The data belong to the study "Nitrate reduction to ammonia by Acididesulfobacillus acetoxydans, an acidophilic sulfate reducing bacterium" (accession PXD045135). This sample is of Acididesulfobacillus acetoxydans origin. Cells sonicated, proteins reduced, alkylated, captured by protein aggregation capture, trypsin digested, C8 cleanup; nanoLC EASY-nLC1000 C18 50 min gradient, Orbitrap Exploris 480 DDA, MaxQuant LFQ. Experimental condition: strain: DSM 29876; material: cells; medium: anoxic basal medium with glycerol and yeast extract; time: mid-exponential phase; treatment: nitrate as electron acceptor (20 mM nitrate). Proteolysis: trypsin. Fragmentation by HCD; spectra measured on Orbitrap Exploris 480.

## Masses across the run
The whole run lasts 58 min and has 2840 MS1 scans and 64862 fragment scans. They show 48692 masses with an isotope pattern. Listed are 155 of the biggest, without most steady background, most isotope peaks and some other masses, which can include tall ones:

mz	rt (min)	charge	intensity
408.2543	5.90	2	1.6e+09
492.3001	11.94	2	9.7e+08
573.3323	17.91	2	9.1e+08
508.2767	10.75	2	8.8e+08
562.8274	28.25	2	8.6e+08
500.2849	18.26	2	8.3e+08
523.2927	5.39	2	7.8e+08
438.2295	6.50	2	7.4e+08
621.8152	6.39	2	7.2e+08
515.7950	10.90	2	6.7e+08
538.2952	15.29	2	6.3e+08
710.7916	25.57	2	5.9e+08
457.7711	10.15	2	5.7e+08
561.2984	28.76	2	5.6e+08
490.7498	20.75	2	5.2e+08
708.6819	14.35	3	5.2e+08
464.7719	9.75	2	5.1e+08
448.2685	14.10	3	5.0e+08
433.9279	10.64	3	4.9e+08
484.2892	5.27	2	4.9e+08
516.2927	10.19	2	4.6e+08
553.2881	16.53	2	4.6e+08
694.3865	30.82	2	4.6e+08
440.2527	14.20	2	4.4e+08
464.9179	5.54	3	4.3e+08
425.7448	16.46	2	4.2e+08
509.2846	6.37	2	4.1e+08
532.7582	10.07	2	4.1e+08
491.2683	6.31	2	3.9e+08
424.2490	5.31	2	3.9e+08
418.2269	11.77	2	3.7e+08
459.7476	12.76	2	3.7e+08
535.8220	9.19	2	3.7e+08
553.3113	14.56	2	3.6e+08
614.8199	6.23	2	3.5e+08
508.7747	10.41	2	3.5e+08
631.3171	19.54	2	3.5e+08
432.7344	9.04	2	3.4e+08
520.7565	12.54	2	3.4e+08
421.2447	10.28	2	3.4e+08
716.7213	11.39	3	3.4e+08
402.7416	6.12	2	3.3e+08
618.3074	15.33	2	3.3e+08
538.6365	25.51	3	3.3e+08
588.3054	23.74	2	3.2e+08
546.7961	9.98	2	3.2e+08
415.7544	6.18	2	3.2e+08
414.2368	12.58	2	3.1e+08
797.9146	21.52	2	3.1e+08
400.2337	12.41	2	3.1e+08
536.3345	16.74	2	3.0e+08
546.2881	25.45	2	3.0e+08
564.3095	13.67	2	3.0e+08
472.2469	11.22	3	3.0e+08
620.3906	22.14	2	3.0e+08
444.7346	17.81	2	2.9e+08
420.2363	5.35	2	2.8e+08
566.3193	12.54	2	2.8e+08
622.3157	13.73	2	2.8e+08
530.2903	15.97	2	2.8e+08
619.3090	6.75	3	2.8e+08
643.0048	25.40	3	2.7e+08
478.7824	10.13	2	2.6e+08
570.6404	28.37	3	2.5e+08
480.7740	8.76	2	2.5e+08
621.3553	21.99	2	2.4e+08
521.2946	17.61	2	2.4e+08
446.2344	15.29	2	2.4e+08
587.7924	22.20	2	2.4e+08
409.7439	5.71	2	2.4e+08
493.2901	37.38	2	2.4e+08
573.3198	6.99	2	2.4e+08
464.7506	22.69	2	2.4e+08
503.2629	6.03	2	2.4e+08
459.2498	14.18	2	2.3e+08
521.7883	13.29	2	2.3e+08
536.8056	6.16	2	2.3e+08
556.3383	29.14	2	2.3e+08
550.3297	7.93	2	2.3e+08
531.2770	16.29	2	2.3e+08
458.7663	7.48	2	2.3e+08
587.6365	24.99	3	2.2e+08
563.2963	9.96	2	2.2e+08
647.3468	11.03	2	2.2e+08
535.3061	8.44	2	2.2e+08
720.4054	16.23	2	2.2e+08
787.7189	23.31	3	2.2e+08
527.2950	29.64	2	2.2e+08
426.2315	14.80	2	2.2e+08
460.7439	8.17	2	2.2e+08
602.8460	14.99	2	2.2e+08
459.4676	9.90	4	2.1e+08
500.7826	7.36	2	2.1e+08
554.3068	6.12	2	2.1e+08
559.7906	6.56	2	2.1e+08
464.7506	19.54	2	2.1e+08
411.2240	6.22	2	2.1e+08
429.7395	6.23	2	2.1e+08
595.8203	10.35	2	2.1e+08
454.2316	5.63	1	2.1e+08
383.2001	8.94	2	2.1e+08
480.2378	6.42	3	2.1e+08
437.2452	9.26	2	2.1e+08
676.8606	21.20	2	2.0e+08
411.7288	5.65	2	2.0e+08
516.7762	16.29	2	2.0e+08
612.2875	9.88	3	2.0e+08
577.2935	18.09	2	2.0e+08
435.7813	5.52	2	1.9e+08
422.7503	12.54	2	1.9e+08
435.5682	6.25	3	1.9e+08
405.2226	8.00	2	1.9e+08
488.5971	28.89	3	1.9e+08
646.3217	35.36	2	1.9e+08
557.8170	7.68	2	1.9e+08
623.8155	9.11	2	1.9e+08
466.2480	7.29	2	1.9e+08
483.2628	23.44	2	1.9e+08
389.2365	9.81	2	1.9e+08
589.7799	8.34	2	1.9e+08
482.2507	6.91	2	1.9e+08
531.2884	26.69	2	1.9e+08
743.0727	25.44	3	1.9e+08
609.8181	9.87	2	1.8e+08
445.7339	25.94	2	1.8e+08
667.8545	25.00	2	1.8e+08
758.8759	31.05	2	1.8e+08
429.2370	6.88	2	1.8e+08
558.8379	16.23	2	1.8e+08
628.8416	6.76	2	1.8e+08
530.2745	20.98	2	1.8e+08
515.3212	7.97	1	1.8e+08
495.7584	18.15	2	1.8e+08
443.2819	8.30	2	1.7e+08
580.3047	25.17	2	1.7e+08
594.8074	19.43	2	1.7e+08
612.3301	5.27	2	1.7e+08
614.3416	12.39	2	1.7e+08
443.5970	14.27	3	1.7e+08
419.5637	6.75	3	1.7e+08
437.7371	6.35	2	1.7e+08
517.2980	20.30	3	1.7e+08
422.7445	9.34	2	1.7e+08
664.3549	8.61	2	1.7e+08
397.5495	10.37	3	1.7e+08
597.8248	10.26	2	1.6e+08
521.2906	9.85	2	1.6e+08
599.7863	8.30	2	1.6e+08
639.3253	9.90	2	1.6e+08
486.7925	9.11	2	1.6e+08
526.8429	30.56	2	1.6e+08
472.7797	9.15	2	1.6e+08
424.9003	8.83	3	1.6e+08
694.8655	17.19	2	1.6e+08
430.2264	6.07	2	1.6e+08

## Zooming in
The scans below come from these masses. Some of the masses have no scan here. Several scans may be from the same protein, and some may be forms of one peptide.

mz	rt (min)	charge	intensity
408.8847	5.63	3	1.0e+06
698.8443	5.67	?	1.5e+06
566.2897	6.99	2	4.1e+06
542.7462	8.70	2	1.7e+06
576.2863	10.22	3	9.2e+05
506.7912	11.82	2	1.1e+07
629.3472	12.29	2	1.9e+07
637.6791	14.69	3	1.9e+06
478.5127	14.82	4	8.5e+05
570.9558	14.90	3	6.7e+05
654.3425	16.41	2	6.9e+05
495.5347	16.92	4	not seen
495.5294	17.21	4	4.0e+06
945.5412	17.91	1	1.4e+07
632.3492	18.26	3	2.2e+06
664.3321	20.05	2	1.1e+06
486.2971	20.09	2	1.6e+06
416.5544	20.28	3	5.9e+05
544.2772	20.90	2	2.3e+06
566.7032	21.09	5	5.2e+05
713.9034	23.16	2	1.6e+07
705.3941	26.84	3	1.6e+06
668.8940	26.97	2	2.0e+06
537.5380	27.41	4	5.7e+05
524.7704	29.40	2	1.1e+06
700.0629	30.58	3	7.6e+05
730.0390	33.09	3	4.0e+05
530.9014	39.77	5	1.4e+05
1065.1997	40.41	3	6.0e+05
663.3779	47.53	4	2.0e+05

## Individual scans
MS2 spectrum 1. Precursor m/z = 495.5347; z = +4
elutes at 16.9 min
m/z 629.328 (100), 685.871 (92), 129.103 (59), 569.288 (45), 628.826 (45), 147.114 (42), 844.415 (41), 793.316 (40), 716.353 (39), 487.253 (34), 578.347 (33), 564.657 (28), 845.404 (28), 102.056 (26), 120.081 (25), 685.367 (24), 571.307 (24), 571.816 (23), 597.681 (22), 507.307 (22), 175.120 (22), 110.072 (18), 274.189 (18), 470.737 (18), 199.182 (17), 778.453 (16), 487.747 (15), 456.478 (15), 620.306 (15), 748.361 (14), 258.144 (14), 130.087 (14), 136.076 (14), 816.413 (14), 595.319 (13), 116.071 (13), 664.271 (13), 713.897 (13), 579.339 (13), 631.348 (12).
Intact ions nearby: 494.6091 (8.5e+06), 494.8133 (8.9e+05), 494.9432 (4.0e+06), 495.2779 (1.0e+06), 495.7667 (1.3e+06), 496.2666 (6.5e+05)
Best match: STVHKDVTERLPLINEK
Assignment confidence: good, 90%
Interpreted peaks: 129.103: y(1)-H2O | 147.114: y(1) | 564.657: y(14) 3+ | 102.056: Imm-E | 597.681: y(15) 3+ | 110.072: Imm-H | 258.144: y(2)-H2O | 130.087: y(1)-NH3 | 713.897: y(12) 2+ | 631.348: y(16) 3+
Likely also present: GRDDYGELAGFKR, charge 3, m/z 495.25; its peaks: 175.120: y(1) | 507.307: y(4) | 578.347: y(5) | 664.271: b(6) | 793.316: b(7)

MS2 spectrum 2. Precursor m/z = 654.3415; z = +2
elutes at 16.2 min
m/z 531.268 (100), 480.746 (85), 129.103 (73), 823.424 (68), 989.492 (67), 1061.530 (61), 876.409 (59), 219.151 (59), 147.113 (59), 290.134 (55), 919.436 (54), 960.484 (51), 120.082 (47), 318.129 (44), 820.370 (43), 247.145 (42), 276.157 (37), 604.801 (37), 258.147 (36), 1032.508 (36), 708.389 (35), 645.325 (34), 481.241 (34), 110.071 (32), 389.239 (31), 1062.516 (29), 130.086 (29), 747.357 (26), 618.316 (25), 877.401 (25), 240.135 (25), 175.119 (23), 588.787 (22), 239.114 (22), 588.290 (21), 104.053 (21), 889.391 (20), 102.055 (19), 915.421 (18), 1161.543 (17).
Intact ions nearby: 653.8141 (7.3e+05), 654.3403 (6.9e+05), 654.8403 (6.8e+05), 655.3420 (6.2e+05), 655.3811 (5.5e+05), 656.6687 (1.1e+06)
Best match: VFTHDGYVLEK
Assignment confidence: firm, 99%
Interpreted peaks: 531.268: y(9) 2+ | 480.746: y(8) 2+ | 129.103: y(1)-H2O | 823.424: y(7) | 1061.530: y(9) | 219.151: a(2) | 147.113: y(1) | 919.436: b(8) | 960.484: y(8) | 120.082: Imm-F | 820.370: b(7) | 247.145: b(2) | 276.157: y(2) | 604.801: y(10) 2+ | 258.147: y(2)-H2O | 1032.508: b(9) | 708.389: y(6) | 645.325: prec-H2O 2+ | 110.071: Imm-H | 389.239: y(3) | 130.086: y(1)-NH3 | 239.114: int(TH) | 102.055: Imm-E

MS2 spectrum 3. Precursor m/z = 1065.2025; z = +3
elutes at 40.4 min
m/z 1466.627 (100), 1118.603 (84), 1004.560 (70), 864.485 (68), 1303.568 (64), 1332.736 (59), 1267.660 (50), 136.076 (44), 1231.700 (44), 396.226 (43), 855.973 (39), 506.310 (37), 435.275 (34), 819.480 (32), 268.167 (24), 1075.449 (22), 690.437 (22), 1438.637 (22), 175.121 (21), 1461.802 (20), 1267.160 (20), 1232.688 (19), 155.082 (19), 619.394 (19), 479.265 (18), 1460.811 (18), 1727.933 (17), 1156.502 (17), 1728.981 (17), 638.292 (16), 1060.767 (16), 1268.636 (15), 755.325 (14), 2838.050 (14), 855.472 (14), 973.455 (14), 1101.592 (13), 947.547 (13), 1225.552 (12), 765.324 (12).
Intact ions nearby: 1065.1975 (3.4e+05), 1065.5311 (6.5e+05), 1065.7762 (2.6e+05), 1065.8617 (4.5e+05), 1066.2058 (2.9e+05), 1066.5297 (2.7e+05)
Best match: LYDPEHSQADFYPGLQTLNGQEALAFIR
Assignment confidence: firm, 99%
Interpreted peaks: 1466.627: b(12) | 1118.603: y(10) | 1004.560: y(9) | 864.485: y(16) 2+ | 1303.568: b(11) | 1332.736: y(12) | 136.076: Imm-Y | 1231.700: y(11) | 396.226: int(PGLQ) | 855.973: y(16)-NH3 2+ | 506.310: y(4) | 435.275: y(3) | 819.480: y(7) | 268.167: int(PGL) | 690.437: y(6) | 1438.637: a(12) | 175.121: y(1) | 1461.802: y(13) isotope | 155.082: int(PG) | 619.394: y(5) | 1460.811: y(13) | 1727.933: y(16) | 1156.502: b(10) | 755.325: b(6) | 855.472: y(16)-H2O 2+ | 973.455: b(17)-NH3 2+ | 1101.592: y(10)-NH3 | 947.547: y(8)

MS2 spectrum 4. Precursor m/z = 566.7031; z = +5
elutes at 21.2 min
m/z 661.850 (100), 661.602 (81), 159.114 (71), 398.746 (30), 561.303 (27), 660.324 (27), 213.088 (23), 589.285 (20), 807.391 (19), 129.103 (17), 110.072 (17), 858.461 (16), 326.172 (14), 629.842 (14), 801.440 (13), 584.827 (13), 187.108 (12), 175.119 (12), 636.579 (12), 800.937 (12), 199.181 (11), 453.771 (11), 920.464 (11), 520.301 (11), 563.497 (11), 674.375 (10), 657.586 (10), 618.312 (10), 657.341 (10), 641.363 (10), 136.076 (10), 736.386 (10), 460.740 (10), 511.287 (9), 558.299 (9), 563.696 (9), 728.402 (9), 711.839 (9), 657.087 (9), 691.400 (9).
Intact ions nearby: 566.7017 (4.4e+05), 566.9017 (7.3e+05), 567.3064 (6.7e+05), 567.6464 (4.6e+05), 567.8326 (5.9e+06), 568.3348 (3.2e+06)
Best match: SVTADRVFTHDGYVLEKDGRPIPTR
Assignment confidence: good, 90%
Interpreted peaks: 159.114: a(2) | 398.746: y(7) 2+ | 110.072: Imm-H | 858.461: y(15) 2+ | 801.440: y(14) 2+ isotope | 584.827: y(10) 2+ | 187.108: b(2) | 175.119: y(1) | 800.937: y(14) 2+ | 520.301: y(9) 2+ | 641.363: y(11) 2+ | 136.076: Imm-Y

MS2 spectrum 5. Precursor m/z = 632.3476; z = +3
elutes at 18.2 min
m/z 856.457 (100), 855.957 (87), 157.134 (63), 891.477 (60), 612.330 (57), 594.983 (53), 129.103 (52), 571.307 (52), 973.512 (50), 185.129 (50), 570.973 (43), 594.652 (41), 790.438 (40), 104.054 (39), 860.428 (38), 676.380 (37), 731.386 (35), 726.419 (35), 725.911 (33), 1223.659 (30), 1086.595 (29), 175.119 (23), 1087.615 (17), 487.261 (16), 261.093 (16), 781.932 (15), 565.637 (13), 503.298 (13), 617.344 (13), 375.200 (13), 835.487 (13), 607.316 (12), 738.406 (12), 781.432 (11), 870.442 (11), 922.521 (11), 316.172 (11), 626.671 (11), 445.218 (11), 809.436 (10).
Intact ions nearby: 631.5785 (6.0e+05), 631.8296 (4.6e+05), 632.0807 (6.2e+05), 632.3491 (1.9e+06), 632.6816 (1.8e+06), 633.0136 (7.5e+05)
Best match: LAMEVKHILENNKAER
Assignment confidence: firm, 99%
Interpreted peaks: 856.457: y(14) 2+ isotope | 855.957: y(14) 2+ | 157.134: a(2) | 891.477: y(15) 2+ | 612.330: y(10) 2+ | 594.983: y(15) 3+ isotope | 571.307: y(14) 3+ isotope | 973.512: y(8) | 185.129: b(2) | 570.973: y(14) 3+ | 594.652: y(15) 3+ | 790.438: y(13) 2+ | 104.054: Imm-M | 860.428: y(7) | 676.380: y(11) 2+ | 731.386: y(6) | 726.419: y(12) 2+ isotope | 725.911: y(12) 2+ | 1223.659: y(10) | 1086.595: y(9) | 175.119: y(1) | 487.261: y(8) 2+ | 261.093: int(ME) | 781.932: y(13)-NH3 2+ | 503.298: y(4) | 617.344: y(5) | 375.200: y(3) | 781.432: y(13)-H2O 2+ | 922.521: b(8) | 316.172: b(3) | 626.671: prec-NH3 3+ | 445.218: b(4) | 809.436: b(7)

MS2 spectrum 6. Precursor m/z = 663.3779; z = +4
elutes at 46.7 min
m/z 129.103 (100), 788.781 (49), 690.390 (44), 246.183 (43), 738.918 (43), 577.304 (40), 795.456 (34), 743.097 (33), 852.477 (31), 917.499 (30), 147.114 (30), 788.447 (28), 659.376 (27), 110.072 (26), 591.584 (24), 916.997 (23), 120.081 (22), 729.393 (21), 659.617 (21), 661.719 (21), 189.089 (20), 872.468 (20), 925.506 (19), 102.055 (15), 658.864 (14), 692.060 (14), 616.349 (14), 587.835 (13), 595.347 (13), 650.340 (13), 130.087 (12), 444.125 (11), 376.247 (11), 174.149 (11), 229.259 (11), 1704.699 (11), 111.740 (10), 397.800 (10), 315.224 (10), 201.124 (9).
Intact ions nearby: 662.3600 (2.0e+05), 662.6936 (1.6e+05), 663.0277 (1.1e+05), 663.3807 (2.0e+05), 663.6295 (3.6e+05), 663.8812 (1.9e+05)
Best match: STVHKDVTERLPLINEKLAMEVK
Assignment confidence: firm, 99%
Interpreted peaks: 129.103: y(1)-H2O | 788.781: y(20) 3+ isotope | 690.390: y(6) | 246.183: y(2) | 738.918: b(13) 2+ | 577.304: y(5) | 795.456: b(14) 2+ | 852.477: b(15) 2+ | 917.499: b(16) 2+ isotope | 147.114: y(1) | 788.447: y(20) 3+ | 110.072: Imm-H | 591.584: y(20) 4+ | 916.997: b(16) 2+ | 661.719: y(17) 3+ | 189.089: b(2) | 102.055: Imm-E | 658.864: prec-H2O 4+ | 692.060: b(18) 3+ | 587.835: y(10) 2+ | 650.340: b(6)-H2O | 130.087: y(1)-NH3 | 201.124: int(TV)

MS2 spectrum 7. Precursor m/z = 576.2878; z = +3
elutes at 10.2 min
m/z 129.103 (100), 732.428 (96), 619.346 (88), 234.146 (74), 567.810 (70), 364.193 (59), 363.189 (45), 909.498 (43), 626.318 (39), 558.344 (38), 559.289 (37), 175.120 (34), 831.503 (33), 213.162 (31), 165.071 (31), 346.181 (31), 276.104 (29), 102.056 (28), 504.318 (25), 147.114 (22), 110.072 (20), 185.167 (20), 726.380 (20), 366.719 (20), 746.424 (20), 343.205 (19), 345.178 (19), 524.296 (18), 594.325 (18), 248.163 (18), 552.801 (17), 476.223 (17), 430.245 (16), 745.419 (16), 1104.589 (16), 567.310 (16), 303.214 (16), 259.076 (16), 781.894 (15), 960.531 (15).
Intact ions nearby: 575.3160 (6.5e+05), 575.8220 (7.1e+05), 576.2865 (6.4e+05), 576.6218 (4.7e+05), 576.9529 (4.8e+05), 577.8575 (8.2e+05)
Best match: M[Oxidation]QTVM[Oxidation]GSEVLDQKTK
Assignment confidence: firm, 99%
Interpreted peaks: 129.103: y(1)-H2O | 732.428: y(6) | 619.346: y(5) | 626.318: y(11) 2+ | 831.503: y(7) | 276.104: b(2) | 102.056: Imm-E | 504.318: y(4) | 147.114: y(1) | 726.380: y(13) 2+ | 366.719: y(6) 2+ | 524.296: y(9) 2+ | 594.325: y(11)-CH4SO 2+ | 248.163: y(2) | 552.801: y(10) 2+ | 476.223: b(4) | 1104.589: y(10) | 259.076: b(2)-NH3 | 781.894: y(14)-NH3 2+ | 960.531: y(8)

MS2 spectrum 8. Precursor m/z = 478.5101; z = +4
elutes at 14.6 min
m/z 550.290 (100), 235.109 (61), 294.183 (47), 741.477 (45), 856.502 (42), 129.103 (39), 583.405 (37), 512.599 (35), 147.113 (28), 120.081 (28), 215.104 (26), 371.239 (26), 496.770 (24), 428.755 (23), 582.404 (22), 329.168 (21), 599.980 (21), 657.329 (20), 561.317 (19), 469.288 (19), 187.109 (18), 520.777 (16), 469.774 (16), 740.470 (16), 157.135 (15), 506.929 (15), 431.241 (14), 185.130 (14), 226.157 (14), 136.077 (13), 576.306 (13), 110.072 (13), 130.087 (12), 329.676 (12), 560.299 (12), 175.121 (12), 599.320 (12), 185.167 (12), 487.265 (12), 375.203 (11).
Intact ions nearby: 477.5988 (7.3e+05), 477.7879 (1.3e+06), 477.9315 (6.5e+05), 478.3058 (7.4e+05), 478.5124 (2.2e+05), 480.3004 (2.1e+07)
Compared with scan 5, this peptide measures about 15.99 Da heavier. The peaks in common include scan 5's b(2), y(1), y(3) and y(8) 2+. Moved by the same mass, divided by the ion's charge: that scan's y(14) 3+ to 576.306, y(15) 3+ to 599.980.
Best match: LAM[Oxidation]EVKHILENNKAER
Assignment confidence: good, 90%
Interpreted peaks: 599.980: y(15) 3+ | 157.135: a(2) | 185.130: b(2) | 576.306: y(14) 3+ | 110.072: Imm-H | 175.121: y(1) | 487.265: y(8) 2+ | 375.203: y(3)

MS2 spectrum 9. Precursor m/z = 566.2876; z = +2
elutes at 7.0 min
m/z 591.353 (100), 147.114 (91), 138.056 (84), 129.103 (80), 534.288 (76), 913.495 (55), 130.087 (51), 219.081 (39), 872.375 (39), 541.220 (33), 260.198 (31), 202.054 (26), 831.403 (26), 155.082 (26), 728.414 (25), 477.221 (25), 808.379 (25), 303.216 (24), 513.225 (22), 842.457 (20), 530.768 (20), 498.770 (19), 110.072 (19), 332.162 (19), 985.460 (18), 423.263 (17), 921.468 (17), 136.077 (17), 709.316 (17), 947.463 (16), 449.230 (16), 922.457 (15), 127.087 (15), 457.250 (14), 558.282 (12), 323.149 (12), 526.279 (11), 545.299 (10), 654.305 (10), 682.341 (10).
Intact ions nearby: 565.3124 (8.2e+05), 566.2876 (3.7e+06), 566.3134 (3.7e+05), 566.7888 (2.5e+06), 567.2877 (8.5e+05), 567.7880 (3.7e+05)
Best match: AM[Oxidation]ANHPAYLK
Assignment confidence: firm, 99%
Interpreted peaks: 591.353: y(5) | 147.114: y(1) | 129.103: y(1)-H2O | 534.288: prec-CH4SO 2+ | 913.495: y(8) | 130.087: y(1)-NH3 | 219.081: b(2) | 872.375: b(8) | 541.220: b(5) | 260.198: y(2) | 155.082: b(2)-CH4SO | 728.414: y(6) | 477.221: b(5)-CH4SO | 808.379: b(8)-CH4SO | 513.225: a(5) | 842.457: y(7) | 530.768: y(9) 2+ | 498.770: y(9)-CH4SO 2+ | 110.072: Imm-H | 332.162: int(PAY) | 985.460: b(9) | 423.263: y(3) | 921.468: b(9)-CH4SO | 136.077: Imm-Y | 709.316: b(7) | 457.250: y(8) 2+ | 323.149: int(ANH)

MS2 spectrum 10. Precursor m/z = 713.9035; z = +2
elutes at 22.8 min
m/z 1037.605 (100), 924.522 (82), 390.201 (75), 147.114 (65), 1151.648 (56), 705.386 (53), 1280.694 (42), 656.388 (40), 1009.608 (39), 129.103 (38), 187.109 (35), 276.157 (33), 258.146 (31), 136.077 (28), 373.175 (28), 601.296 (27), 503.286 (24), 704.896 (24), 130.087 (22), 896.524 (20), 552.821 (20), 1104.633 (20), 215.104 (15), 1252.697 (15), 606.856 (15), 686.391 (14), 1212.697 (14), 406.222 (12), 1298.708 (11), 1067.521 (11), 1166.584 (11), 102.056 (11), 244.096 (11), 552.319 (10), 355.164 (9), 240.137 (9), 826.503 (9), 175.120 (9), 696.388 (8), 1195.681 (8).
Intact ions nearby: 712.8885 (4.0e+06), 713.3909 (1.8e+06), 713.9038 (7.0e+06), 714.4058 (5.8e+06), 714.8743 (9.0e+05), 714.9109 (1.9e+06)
Best match: DVTERLPLINEK
Assignment confidence: firm, 99%
Interpreted peaks: 1037.605: b(9) | 924.522: b(8) | 390.201: y(3) | 147.114: y(1) | 1151.648: b(10) | 705.386: prec-NH3 2+ | 1280.694: b(11) | 656.388: y(11) 2+ | 1009.608: a(9) | 129.103: y(1)-H2O | 187.109: a(2) | 276.157: y(2) | 258.146: y(2)-H2O | 373.175: y(3)-NH3 | 601.296: b(5) | 503.286: y(4) | 704.896: prec-H2O 2+ | 130.087: y(1)-NH3 | 896.524: a(8) | 215.104: b(2) | 1252.697: a(11) | 606.856: y(10) 2+ | 1212.697: y(10) | 406.222: b(7) 2+ | 102.056: Imm-E | 244.096: int(NE) | 826.503: y(7) | 696.388: y(6)-NH3 | 1195.681: y(10)-NH3

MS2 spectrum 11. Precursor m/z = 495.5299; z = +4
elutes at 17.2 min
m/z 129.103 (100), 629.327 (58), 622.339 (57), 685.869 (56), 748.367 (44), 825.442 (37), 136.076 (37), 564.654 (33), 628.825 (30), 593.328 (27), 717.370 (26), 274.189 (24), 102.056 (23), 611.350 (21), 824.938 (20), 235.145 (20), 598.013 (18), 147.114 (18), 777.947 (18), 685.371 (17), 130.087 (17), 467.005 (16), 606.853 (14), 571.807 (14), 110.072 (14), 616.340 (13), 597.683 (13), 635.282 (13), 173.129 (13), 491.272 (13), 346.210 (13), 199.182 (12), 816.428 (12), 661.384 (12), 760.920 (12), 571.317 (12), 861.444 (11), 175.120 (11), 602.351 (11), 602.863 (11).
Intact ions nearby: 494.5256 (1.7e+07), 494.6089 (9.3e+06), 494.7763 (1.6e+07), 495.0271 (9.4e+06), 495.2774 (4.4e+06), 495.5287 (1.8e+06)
The same precursor as scan 1 and at about the same time. Shared peaks include that scan's y(1), y(14) 3+ and y(15) 3+.
Best match: STVHKDVTERLPLINEK
Assignment confidence: good, 90%
Interpreted peaks: 129.103: y(1)-H2O | 564.654: y(14) 3+ | 102.056: Imm-E | 598.013: y(15) 3+ isotope | 147.114: y(1) | 777.947: y(13) 2+ | 130.087: y(1)-NH3 | 606.853: y(10) 2+ | 110.072: Imm-H | 597.683: y(15) 3+ | 491.272: prec-NH3 4+

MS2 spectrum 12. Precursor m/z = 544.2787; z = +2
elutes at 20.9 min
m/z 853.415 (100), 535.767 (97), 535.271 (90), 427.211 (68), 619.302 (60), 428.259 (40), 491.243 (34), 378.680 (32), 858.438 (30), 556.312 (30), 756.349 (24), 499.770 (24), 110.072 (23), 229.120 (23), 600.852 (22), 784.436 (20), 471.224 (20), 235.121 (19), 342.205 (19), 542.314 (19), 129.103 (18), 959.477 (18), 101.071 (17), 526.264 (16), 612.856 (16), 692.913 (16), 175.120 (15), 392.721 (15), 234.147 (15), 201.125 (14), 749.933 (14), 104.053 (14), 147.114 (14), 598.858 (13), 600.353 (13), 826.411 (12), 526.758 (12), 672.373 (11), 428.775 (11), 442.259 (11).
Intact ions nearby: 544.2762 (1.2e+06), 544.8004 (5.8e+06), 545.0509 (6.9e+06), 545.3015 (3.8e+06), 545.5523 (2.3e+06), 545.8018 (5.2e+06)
Best match: QTADIFGVSK + a sodium ion in place of a proton (+21.982 Da) (site open)
Assignment confidence: speculative, 35%
Interpreted peaks: 535.767: prec-NH3 2+ | 535.271: prec-H2O 2+ | 858.438: y(8) | 129.103: y(1)-H2O | 959.477: y(9) | 101.071: a(1) | 234.147: y(2) | 147.114: y(1)

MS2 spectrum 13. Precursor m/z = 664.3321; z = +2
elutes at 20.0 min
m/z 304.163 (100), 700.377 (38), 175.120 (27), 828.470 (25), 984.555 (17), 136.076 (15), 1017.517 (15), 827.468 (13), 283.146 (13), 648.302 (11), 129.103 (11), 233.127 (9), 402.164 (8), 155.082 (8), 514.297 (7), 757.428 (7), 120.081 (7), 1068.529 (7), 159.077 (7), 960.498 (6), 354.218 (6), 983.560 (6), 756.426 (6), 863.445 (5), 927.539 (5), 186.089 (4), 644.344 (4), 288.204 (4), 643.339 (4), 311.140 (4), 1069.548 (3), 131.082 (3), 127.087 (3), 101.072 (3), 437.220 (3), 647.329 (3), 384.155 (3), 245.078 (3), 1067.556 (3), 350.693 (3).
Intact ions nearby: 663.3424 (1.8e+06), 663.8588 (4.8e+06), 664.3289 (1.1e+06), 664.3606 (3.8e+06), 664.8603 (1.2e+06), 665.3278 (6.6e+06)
Best match: YFGPYPNATAAR
Assignment confidence: good, 90%
Interpreted peaks: 700.377: y(7) | 175.120: y(1) | 136.076: Imm-Y | 1017.517: y(10) | 283.146: a(2) | 120.081: Imm-F | 960.498: y(9) | 863.445: y(8) | 311.140: b(2) | 350.693: y(7) 2+

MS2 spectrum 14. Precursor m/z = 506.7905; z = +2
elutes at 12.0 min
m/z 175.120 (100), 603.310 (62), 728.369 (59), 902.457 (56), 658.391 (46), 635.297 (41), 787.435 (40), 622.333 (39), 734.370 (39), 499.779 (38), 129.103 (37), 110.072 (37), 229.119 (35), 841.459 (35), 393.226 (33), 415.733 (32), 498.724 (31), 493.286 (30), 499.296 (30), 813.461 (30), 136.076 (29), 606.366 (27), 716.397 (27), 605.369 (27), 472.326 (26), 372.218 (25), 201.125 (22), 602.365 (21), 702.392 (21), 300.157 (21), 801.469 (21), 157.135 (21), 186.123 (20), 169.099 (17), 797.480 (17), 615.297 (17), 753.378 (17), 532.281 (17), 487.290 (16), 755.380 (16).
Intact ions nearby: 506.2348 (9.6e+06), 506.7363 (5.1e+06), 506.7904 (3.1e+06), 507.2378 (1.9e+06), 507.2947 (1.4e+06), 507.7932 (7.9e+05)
Best match: unidentified

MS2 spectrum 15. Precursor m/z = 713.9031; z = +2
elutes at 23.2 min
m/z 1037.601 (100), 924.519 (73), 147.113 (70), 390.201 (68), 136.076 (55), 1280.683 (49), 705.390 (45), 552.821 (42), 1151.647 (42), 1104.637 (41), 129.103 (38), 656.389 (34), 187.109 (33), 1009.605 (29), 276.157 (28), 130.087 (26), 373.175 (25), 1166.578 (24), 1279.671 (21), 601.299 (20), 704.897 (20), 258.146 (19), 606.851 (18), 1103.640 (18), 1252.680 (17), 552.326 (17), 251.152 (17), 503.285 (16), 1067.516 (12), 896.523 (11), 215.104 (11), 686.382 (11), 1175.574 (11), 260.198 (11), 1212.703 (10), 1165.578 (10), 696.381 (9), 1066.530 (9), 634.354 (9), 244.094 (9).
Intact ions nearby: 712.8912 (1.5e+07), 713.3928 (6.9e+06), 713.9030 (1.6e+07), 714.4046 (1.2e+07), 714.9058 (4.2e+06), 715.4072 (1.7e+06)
The same precursor as scan 10 and at about the same time. The peaks in common include that scan's b(11), y(1), y(2), y(3), y(4), y(10), y(10) 2+ and y(11) 2+.
Best match: DVTERLPLINEK
Assignment confidence: firm, 99%
Interpreted peaks: 1037.601: b(9) | 924.519: b(8) | 147.113: y(1) | 390.201: y(3) | 1280.683: b(11) | 705.390: prec-NH3 2+ | 1151.647: b(10) | 129.103: y(1)-H2O | 656.389: y(11) 2+ | 187.109: a(2) | 1009.605: a(9) | 276.157: y(2) | 130.087: y(1)-NH3 | 373.175: y(3)-NH3 | 601.299: b(5) | 704.897: prec-H2O 2+ | 258.146: y(2)-H2O | 606.851: y(10) 2+ | 503.285: y(4) | 896.523: a(8) | 215.104: b(2) | 1212.703: y(10) | 244.094: int(NE)

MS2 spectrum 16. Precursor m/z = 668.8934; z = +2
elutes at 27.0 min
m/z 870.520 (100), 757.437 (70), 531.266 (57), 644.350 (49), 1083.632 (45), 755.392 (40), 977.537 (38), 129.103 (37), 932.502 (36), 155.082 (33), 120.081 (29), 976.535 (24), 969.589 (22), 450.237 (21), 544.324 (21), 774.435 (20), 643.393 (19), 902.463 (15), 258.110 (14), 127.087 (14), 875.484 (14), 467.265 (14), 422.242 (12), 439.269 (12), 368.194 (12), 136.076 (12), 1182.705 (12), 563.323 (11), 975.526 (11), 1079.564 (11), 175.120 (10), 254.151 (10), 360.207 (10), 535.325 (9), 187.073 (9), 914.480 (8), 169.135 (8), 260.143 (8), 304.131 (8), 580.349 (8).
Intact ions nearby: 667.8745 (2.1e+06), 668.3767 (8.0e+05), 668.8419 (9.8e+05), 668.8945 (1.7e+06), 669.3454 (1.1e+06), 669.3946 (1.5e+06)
Best match: GPVNVLLIGNNAR
Assignment confidence: firm, 99%
Interpreted peaks: 870.520: y(8) | 757.437: y(7) | 531.266: y(5) | 644.350: y(6) | 1083.632: y(10) | 155.082: b(2) | 969.589: y(9) | 450.237: b(5)-NH3 | 127.087: a(2) | 467.265: b(5) | 439.269: a(5) | 368.194: b(4) | 1182.705: y(11) | 563.323: b(6)-NH3 | 175.120: y(1) | 254.151: b(3) | 580.349: b(6)
Likely also present: EGAFGTMVALQGR, charge 2, m/z 668.84; its peaks: 187.073: b(2) | 258.110: b(3) | 544.324: y(5) | 643.393: y(6) | 774.435: y(7) | 875.484: y(8) | 932.502: y(9)

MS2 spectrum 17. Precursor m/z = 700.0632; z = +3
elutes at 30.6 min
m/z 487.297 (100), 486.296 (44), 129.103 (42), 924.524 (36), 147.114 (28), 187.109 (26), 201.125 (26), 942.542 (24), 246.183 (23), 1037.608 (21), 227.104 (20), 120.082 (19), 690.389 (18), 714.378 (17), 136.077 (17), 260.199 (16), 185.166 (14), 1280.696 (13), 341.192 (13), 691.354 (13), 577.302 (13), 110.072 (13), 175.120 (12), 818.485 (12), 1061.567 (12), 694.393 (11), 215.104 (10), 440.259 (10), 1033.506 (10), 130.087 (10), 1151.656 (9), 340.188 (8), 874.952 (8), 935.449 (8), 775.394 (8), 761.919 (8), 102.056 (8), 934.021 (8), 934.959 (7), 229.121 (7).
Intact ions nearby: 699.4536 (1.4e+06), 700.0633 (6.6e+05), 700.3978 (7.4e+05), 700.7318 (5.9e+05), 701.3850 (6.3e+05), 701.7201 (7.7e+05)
Against scan 6, this peptide measures about 552.31 Da lighter. Shared peaks include scan 6's y(1), y(2), y(5) and y(6).
Best match: DVTERLPLINEKLAMEVK
Assignment confidence: firm, 99%
Interpreted peaks: 129.103: y(1)-H2O | 924.524: b(8) | 147.114: y(1) | 187.109: a(2) | 201.125: int(VT) | 942.542: y(16) 2+ | 246.183: y(2) | 1037.608: b(9) | 690.389: y(6) | 714.378: b(6) | 1280.696: b(11) | 577.302: y(5) | 818.485: y(7) | 1061.567: y(9) | 694.393: prec-NH3 3+ | 215.104: b(2) | 130.087: y(1)-NH3 | 1151.656: b(10) | 102.056: Imm-E | 934.021: y(16)-NH3 2+ | 229.121: int(EV)

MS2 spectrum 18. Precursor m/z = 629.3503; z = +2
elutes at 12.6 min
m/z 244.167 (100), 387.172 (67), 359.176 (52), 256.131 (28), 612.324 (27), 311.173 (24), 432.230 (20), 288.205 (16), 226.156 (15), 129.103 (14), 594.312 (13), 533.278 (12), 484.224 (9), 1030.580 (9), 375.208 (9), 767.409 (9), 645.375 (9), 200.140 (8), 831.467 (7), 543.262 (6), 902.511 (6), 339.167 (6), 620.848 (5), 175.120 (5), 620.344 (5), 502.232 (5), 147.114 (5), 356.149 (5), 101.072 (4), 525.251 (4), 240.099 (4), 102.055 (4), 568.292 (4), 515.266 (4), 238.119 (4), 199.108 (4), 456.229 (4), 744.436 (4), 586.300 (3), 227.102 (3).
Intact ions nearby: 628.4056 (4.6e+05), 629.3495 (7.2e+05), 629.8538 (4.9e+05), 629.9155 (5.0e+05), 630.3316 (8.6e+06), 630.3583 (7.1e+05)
Best match: QVQASVGQAITR
Assignment confidence: good, 90%
Interpreted peaks: 1030.580: y(10) | 645.375: y(6) | 200.140: a(2) | 831.467: y(8) | 902.511: y(9) | 339.167: b(3)-NH3 | 620.848: prec-NH3 2+ | 175.120: y(1) | 620.344: prec-H2O 2+ | 101.072: a(1) | 744.436: y(7)

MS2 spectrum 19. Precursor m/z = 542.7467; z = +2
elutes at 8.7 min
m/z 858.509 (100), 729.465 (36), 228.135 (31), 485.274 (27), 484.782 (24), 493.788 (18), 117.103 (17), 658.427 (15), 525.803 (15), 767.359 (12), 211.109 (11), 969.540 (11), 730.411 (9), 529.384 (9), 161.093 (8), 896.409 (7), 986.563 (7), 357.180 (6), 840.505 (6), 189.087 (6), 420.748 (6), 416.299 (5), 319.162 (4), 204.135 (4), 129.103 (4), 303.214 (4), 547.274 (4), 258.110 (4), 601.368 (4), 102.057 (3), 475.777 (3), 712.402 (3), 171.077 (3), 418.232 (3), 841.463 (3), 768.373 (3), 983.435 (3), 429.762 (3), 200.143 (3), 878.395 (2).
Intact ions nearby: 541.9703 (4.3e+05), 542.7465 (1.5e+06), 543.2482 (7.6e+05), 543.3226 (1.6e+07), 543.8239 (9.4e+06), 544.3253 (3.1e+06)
Best match: TSEGYEVDGK
Assignment confidence: good, 90%
Interpreted peaks: 767.359: y(7) | 161.093: a(2) | 896.409: y(8) | 189.087: b(2) | 319.162: y(3) | 204.135: y(2) | 129.103: y(1)-H2O | 547.274: y(5) | 102.057: Imm-E | 171.077: b(2)-H2O | 418.232: y(4) | 983.435: y(9) | 878.395: y(8)-H2O
Likely also present: VQEAEIIRK, charge 2, m/z 543.32; its peaks: 228.135: b(2) | 303.214: y(2) | 357.180: b(3) | 416.299: y(3) | 529.384: y(4) | 658.427: y(5) | 729.465: y(6) | 858.509: y(7) | 986.563: y(8)

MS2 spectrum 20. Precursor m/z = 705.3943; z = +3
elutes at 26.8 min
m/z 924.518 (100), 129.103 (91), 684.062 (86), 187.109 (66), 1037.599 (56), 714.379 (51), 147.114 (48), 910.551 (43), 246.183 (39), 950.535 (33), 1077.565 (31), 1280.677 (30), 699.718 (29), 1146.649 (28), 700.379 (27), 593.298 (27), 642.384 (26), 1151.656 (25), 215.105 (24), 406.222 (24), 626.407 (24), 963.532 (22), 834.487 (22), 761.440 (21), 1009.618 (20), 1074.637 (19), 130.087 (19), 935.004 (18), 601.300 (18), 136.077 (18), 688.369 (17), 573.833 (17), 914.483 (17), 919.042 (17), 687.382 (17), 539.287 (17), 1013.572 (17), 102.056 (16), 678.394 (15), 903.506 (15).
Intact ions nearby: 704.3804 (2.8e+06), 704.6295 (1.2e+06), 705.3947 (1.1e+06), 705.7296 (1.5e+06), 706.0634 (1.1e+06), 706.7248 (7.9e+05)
Compared with scan 17, the neutral mass is about 15.99 Da heavier. Recurring here: that scan's b(2), b(6), b(8), b(9), b(10), b(11), y(1) and y(2). Moved by the same mass, divided by the ion's charge: scan 17's y(5) to 593.298, y(7) to 834.487, y(9) to 1077.565, y(16) 2+ to 950.535.
Best match: DVTERLPLINEKLAM[Oxidation]EVK
Assignment confidence: firm, 99%
Interpreted peaks: 924.518: b(8) | 129.103: y(1)-H2O | 684.062: prec-CH4SO 3+ | 187.109: a(2) | 1037.599: b(9) | 714.379: b(6) | 147.114: y(1) | 246.183: y(2) | 950.535: y(16) 2+ | 1077.565: y(9) | 1280.677: b(11) | 699.718: prec-NH3 3+ | 593.298: y(5) | 642.384: y(6)-CH4SO | 1151.656: b(10) | 215.105: b(2) | 406.222: b(7) 2+ | 963.532: y(8) | 834.487: y(7) | 761.440: b(13) 2+ | 130.087: y(1)-NH3 | 935.004: b(16) 2+ | 601.300: b(5) | 688.369: y(6)-H2O | 539.287: y(9) 2+ | 1013.572: y(9)-CH4SO | 102.056: Imm-E

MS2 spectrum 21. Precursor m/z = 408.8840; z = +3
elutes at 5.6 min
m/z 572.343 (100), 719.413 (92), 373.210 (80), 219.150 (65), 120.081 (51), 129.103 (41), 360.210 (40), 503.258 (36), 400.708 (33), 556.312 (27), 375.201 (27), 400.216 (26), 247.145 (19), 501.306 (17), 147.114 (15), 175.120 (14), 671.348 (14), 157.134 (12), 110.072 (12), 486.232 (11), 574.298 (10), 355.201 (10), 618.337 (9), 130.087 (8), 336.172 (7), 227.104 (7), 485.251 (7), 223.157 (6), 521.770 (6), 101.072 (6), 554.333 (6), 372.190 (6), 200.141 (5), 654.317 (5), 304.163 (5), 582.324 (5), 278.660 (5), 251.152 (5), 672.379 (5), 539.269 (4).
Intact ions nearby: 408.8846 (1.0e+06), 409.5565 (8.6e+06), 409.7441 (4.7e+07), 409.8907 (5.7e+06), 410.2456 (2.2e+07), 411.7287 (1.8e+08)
Best match: HILENN[Deamidated]KAER
Assignment confidence: speculative, 25%
Competing matches: HILEN[Deamidated]NKAER [speculative, 25%]
The peaks do not settle the modification site.
Interpreted peaks (first sequence): 375.201: y(3) | 247.145: b(4) 2+ | 175.120: y(1) | 110.072: Imm-H | 223.157: a(2) | 304.163: y(2) | 251.152: b(2)

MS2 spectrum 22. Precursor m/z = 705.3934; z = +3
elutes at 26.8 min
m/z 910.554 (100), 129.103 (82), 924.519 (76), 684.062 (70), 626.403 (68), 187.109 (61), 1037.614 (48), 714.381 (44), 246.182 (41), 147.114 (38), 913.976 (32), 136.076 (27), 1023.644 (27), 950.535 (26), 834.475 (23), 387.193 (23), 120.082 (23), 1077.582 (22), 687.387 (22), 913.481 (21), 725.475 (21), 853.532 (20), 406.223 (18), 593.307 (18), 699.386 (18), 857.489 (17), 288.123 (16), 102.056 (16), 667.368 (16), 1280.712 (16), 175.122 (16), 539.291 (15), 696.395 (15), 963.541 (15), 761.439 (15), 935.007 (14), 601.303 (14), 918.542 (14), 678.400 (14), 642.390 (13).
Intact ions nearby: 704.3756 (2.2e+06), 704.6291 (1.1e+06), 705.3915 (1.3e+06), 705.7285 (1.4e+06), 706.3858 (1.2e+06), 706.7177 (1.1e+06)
The same precursor as scan 20 and at about the same time. The peaks in common include scan 20's y(1), y(2), y(5), y(7), y(8), y(9), y(9) 2+ and y(16) 2+.
Best match: DVTERLPLINEKLAM[Oxidation]EVK
Assignment confidence: firm, 99%
Interpreted peaks: 129.103: y(1)-H2O | 924.519: b(8) | 684.062: prec-CH4SO 3+ | 187.109: a(2) | 1037.614: b(9) | 714.381: b(6) | 246.182: y(2) | 147.114: y(1) | 950.535: y(16) 2+ | 834.475: y(7) | 1077.582: y(9) | 406.223: b(7) 2+ | 593.307: y(5) | 699.386: prec-H2O 3+ | 102.056: Imm-E | 1280.712: b(11) | 539.291: y(9) 2+ | 696.395: b(12)-NH3 2+ | 963.541: y(8) | 761.439: b(13) 2+ | 935.007: b(16) 2+ | 601.303: b(5) | 918.542: y(16)-CH4SO 2+ | 642.390: y(6)-CH4SO

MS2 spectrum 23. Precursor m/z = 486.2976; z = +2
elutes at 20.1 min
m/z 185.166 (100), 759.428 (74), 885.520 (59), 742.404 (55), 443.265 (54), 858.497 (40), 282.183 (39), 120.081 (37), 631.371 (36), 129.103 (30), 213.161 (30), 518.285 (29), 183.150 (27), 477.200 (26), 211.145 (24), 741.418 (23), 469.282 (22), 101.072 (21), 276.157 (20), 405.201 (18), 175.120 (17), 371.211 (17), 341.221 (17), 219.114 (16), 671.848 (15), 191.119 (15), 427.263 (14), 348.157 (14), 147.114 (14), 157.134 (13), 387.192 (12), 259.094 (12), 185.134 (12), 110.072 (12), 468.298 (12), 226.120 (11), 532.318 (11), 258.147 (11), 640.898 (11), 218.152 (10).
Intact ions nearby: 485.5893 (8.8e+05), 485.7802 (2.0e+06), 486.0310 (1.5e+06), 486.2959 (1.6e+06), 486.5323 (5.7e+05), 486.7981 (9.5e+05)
Best match: IVQLLEEK
Assignment confidence: firm, 99%
Interpreted peaks: 185.166: a(2) | 759.428: y(6) | 742.404: y(6)-NH3 | 858.497: y(7) | 631.371: y(5) | 129.103: y(1)-H2O | 213.161: b(2) | 518.285: y(4) | 741.418: y(6)-H2O | 101.072: Imm-Q | 276.157: y(2) | 405.201: y(3) | 371.211: y(6)-H2O 2+ | 341.221: b(3) | 147.114: y(1) | 387.192: y(3)-H2O | 259.094: int(EE) | 258.147: y(2)-H2O

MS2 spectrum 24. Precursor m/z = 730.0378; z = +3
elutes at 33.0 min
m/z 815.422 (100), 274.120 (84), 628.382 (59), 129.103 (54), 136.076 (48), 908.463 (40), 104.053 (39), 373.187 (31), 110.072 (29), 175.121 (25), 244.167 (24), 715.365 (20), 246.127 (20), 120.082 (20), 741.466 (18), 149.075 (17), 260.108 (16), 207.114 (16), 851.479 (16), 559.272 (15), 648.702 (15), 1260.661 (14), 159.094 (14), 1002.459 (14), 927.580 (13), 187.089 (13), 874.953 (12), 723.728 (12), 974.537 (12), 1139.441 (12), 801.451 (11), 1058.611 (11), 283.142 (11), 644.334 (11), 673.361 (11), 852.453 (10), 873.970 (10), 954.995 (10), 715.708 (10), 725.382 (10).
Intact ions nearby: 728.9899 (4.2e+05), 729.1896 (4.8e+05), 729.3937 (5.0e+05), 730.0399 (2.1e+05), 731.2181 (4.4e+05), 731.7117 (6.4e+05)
Best match: SWVWPGNTSDMSVIPEVKR
Assignment confidence: firm, 99%
Interpreted peaks: 815.422: y(15) 2+ | 274.120: b(2) | 628.382: y(5) | 908.463: y(16) 2+ | 104.053: Imm-M | 373.187: b(3) | 175.121: y(1) | 246.127: a(2) | 741.466: y(6) | 559.272: b(4) | 1260.661: y(11) | 159.094: Imm-W | 1058.611: y(9)

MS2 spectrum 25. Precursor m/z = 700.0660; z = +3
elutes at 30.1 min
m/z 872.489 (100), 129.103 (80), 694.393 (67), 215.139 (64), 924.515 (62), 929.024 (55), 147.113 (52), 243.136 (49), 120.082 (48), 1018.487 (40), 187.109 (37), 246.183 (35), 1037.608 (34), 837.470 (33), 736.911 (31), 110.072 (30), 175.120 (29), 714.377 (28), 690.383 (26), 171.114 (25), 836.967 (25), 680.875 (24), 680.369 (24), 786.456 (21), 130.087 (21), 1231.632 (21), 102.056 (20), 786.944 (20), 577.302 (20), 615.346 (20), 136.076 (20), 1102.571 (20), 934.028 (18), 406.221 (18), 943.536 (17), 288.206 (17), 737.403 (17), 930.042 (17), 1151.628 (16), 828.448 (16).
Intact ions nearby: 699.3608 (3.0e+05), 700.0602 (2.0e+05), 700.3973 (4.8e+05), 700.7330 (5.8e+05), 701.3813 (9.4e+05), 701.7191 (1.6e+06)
The same precursor as scan 17. Recurring here: scan 17's b(6), b(8), b(9), y(1), y(2), y(5) and y(6).
Best match: DVTERLPLINEKLAMEVK
Assignment confidence: firm, 99%
Interpreted peaks: 129.103: y(1)-H2O | 694.393: prec-NH3 3+ | 924.515: b(8) | 147.113: y(1) | 187.109: a(2) | 246.183: y(2) | 1037.608: b(9) | 714.377: b(6) | 690.383: y(6) | 130.087: y(1)-NH3 | 102.056: Imm-E | 577.302: y(5) | 934.028: y(16)-NH3 2+ | 406.221: b(7) 2+ | 1151.628: b(10)

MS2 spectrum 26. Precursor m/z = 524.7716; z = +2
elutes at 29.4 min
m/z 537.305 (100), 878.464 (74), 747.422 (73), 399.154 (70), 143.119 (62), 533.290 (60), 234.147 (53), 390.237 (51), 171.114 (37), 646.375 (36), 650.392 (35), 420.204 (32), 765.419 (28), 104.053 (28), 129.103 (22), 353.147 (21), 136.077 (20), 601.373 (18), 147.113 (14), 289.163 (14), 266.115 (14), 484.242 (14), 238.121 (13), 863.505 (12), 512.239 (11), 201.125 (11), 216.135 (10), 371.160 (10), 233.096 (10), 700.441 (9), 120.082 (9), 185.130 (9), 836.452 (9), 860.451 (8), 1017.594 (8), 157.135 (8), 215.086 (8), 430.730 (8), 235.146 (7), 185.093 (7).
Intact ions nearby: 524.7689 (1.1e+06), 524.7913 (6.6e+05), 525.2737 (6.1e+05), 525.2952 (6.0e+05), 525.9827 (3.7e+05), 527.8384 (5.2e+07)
Best match: [Gln->pyro-Glu]-QTADIFGVSK
Assignment confidence: firm, 99%
Interpreted peaks: 537.305: y(5) | 399.154: b(4) | 234.147: y(2) | 390.237: y(4) | 650.392: y(6) | 765.419: y(7) | 129.103: y(1)-H2O | 147.113: y(1) | 266.115: b(3)-H2O | 484.242: a(5) | 512.239: b(5) | 216.135: y(2)-H2O | 371.160: a(4) | 120.082: Imm-F | 836.452: y(8) | 185.093: a(2)
Likely also present: AVMTLLMGGR, charge 2, m/z 524.79; its peaks: 171.114: b(2) | 289.163: y(3) | 420.204: y(4) | 533.290: y(5) | 646.375: y(6) | 747.422: y(7) | 878.464: y(8)

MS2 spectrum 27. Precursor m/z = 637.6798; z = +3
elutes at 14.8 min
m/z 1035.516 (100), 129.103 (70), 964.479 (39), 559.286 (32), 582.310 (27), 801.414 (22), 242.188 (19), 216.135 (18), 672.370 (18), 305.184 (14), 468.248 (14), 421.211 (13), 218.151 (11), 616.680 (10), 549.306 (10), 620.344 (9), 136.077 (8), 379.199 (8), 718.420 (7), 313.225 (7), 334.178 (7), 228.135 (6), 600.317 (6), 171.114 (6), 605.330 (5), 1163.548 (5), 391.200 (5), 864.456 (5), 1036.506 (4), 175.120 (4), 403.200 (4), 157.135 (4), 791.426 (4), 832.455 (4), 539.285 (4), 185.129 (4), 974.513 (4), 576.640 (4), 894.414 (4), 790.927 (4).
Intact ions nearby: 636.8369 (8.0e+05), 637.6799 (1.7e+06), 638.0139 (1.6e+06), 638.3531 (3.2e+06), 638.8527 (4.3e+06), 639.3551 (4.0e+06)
Best match: LAM[Oxidation]EVKHILENNKAER
Assignment confidence: tentative, 60%
Interpreted peaks: 582.310: b(10)-NH3 2+ | 600.317: y(5)-NH3 | 175.120: y(1) | 157.135: a(2) | 185.129: b(2)

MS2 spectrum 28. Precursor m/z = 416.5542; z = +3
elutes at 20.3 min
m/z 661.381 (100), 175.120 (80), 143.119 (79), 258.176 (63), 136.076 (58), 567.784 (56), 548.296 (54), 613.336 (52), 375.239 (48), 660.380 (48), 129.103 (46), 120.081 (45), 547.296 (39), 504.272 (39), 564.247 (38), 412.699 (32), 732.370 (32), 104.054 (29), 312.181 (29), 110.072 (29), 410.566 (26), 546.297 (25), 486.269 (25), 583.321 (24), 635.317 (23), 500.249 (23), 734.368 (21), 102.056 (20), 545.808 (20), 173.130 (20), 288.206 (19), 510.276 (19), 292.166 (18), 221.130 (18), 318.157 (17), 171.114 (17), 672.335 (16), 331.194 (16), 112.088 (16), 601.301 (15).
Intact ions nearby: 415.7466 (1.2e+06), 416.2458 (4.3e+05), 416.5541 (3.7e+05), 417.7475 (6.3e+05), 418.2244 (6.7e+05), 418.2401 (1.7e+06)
Best match: LDRLDMESLR
Assignment confidence: firm, 99%
Interpreted peaks: 175.120: y(1) | 567.784: y(9) 2+ | 613.336: b(5) | 375.239: y(3) | 504.272: y(4) | 104.054: Imm-M | 486.269: y(4)-H2O | 635.317: y(5) | 500.249: int(DRLD) | 102.056: Imm-E | 288.206: y(2) | 510.276: y(8) 2+ | 318.157: y(5) 2+ | 112.088: Imm-R-NH3

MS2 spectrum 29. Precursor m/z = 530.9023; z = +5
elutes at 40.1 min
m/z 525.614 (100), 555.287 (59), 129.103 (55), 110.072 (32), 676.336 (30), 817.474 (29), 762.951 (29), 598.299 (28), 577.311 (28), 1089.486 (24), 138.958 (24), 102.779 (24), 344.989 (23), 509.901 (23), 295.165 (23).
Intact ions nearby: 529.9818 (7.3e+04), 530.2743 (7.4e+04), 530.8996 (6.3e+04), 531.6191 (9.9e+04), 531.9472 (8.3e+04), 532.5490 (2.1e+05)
Best match: STVHKDVTERLPLINEKLAMEVK
Assignment confidence: tentative, 60%
Interpreted peaks: 129.103: y(1)-H2O | 110.072: Imm-H | 577.311: y(5)

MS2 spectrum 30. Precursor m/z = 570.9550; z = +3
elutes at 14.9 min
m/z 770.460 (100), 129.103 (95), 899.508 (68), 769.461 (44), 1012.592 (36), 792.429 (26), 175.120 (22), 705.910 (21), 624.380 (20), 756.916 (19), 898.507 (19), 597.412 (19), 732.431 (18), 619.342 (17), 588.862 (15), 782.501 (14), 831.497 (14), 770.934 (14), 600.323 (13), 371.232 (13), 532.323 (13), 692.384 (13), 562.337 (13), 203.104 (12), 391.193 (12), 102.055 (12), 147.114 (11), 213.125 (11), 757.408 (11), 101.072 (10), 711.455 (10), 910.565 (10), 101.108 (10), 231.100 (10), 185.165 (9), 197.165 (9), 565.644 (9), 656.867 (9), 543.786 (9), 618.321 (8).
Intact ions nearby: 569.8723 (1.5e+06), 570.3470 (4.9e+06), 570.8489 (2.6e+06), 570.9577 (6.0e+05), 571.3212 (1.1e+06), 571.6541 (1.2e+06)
Relative to scan 7, this peptide measures about 16.00 Da lighter. Recurring here: that scan's y(1), y(5), y(6) and y(7). Shifted by that mass, divided by the ion's charge: that scan's y(11) 2+ to 618.321.
Best match: M[Oxidation]QTVMGSEVLDQKTK
Assignment confidence: fair, 75%
Competing matches: MQTVM[Oxidation]GSEVLDQKTK [speculative, 10%]
The peaks do not settle the modification site.
Interpreted peaks (first sequence): 129.103: y(1)-H2O | 732.431: y(6) | 619.342: y(5) | 831.497: y(7) | 102.055: Imm-E | 147.114: y(1) | 101.072: Imm-Q | 101.108: Imm-K | 618.321: y(11) 2+

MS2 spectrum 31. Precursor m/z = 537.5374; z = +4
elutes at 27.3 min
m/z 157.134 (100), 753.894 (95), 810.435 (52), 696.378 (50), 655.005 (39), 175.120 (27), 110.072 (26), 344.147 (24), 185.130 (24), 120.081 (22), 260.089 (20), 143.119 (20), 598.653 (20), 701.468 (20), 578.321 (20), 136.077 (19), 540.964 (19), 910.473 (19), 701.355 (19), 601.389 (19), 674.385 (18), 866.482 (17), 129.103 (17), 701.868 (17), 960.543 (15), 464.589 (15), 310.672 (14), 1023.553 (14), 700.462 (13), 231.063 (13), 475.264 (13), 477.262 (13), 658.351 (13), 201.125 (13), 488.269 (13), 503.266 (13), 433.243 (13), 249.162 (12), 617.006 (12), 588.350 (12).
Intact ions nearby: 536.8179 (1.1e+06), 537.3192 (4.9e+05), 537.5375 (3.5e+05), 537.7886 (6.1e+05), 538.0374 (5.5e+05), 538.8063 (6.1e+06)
Best match: AIDDLIDGGKLTVTDMGTRR
Assignment confidence: good, 90%
Interpreted peaks: 157.134: a(2) | 753.894: y(14) 2+ | 810.435: y(15) 2+ | 696.378: y(13) 2+ | 655.005: y(18) 3+ | 175.120: y(1) | 344.147: int(IDD) | 185.130: b(2) | 578.321: y(16) 3+ | 464.589: y(13) 3+ | 310.672: y(5) 2+ | 231.063: int(DD) | 201.125: int(TV)

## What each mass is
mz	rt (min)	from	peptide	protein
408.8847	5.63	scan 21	HILENN[Deamidated]KAER (only a guess)	Sporulation transcriptional regulator SpoIIID (A0A8S0X326), if the peptide is right
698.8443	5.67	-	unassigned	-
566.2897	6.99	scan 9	AM[Oxidation]ANHPAYLK	Alkylhydroperoxidase AhpD core domain protein (A0A8S0VW17)
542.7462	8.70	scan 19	TSEGYEVDGK	CRISPR-associated protein Cas5, N-terminal (A0A8S0Y4B0)
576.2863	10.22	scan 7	M[Oxidation]QTVM[Oxidation]GSEVLDQKTK	Alkylhydroperoxidase AhpD core domain protein (A0A8S0VW17)
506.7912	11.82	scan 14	unassigned	-
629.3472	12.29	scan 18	QVQASVGQAITR	Cell envelope-related function transcriptional attenuator common domain protein (A0A8S0VXY1)
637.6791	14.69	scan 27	LAM[Oxidation]EVKHILENNKAER (uncertain)	Sporulation transcriptional regulator SpoIIID (A0A8S0X326), if the peptide is right
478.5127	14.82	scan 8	LAM[Oxidation]EVKHILENNKAER	Sporulation transcriptional regulator SpoIIID (A0A8S0X326)
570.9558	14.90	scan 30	M[Oxidation]QTVMGSEVLDQKTK (site uncertain)	Alkylhydroperoxidase AhpD core domain protein (A0A8S0VW17)
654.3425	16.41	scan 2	VFTHDGYVLEK	CRISPR-associated protein Cas5, N-terminal (A0A8S0Y4B0)
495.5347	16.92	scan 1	STVHKDVTERLPLINEK	Sporulation transcriptional regulator SpoIIID (A0A8S0X326)
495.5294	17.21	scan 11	STVHKDVTERLPLINEK	Sporulation transcriptional regulator SpoIIID (A0A8S0X326)
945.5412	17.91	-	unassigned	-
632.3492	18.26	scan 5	LAMEVKHILENNKAER	Sporulation transcriptional regulator SpoIIID (A0A8S0X326)
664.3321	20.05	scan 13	YFGPYPNATAAR	uvrC
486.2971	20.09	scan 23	IVQLLEEK	uvrC
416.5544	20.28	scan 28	LDRLDMESLR	Transposase, IS4-like (A0A8S0W7H6)
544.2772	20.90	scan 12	QTADIFGVSK + a sodium ion in place of a proton (+21.982 Da) (site open) (only a guess)	Sporulation transcriptional regulator SpoIIID (A0A8S0X326), if the peptide is right
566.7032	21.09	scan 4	SVTADRVFTHDGYVLEKDGRPIPTR	CRISPR-associated protein Cas5, N-terminal (A0A8S0Y4B0)
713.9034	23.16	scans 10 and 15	DVTERLPLINEK	Sporulation transcriptional regulator SpoIIID (A0A8S0X326)
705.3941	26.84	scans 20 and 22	DVTERLPLINEKLAM[Oxidation]EVK	Sporulation transcriptional regulator SpoIIID (A0A8S0X326)
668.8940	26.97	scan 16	GPVNVLLIGNNAR	Cell envelope-related function transcriptional attenuator common domain protein (A0A8S0VXY1)
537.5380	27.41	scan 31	AIDDLIDGGKLTVTDMGTRR	Uncharacterized protein (A0A8S0X505)
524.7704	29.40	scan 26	[Gln->pyro-Glu]-QTADIFGVSK	Sporulation transcriptional regulator SpoIIID (A0A8S0X326)
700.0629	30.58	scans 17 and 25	DVTERLPLINEKLAMEVK	Sporulation transcriptional regulator SpoIIID (A0A8S0X326)
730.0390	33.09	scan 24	SWVWPGNTSDMSVIPEVKR	Transposase, IS4-like (A0A8S0W7H6)
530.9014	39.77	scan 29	STVHKDVTERLPLINEKLAMEVK (uncertain)	Sporulation transcriptional regulator SpoIIID (A0A8S0X326), if the peptide is right
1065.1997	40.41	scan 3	LYDPEHSQADFYPGLQTLNGQEALAFIR	Cell envelope-related function transcriptional attenuator common domain protein (A0A8S0VXY1)
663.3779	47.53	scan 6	STVHKDVTERLPLINEKLAMEVK	Sporulation transcriptional regulator SpoIIID (A0A8S0X326)

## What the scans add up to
- Scans 1, 5, 6, 8, 10, 11, 15, 17, 20, 22, 25 and 26: 6 peptides of Sporulation transcriptional regulator SpoIIID (DEACI_0347, A0A8S0X326). These scans cover residues 25-67 of its 82 residues. Scans 12, 21, 27 and 29 may belong here too.
- Scans 2, 4 and 19: 3 peptides of CRISPR-associated protein Cas5, N-terminal (DEACI_0125, A0A8S0Y4B0). These scans cover residues 203-237 of its 242 residues.
- Scans 3, 16 and 18: 3 peptides of Cell envelope-related function transcriptional attenuator common domain protein (DEACI_2818, A0A8S0VXY1). These scans cover residues 44-55, 62-74 and 187-214 of its 428 residues.
- Scans 7, 9 and 30: 2 peptides of Alkylhydroperoxidase AhpD core domain protein (DEACI_0535, A0A8S0VW17). These scans cover residues 36-45 and 51-65 of its 125 residues.
- Scans 13 and 23: 2 peptides of UvrABC system protein C (uvrC, A0A8S0WFL5). These scans cover residues 144-155 and 217-224 of its 620 residues.
- Scans 24 and 28: 2 peptides of Transposase, IS4-like (DEACI_1422, A0A8S0W7H6). These scans cover residues 44-53 and 242-260 of its 551 residues.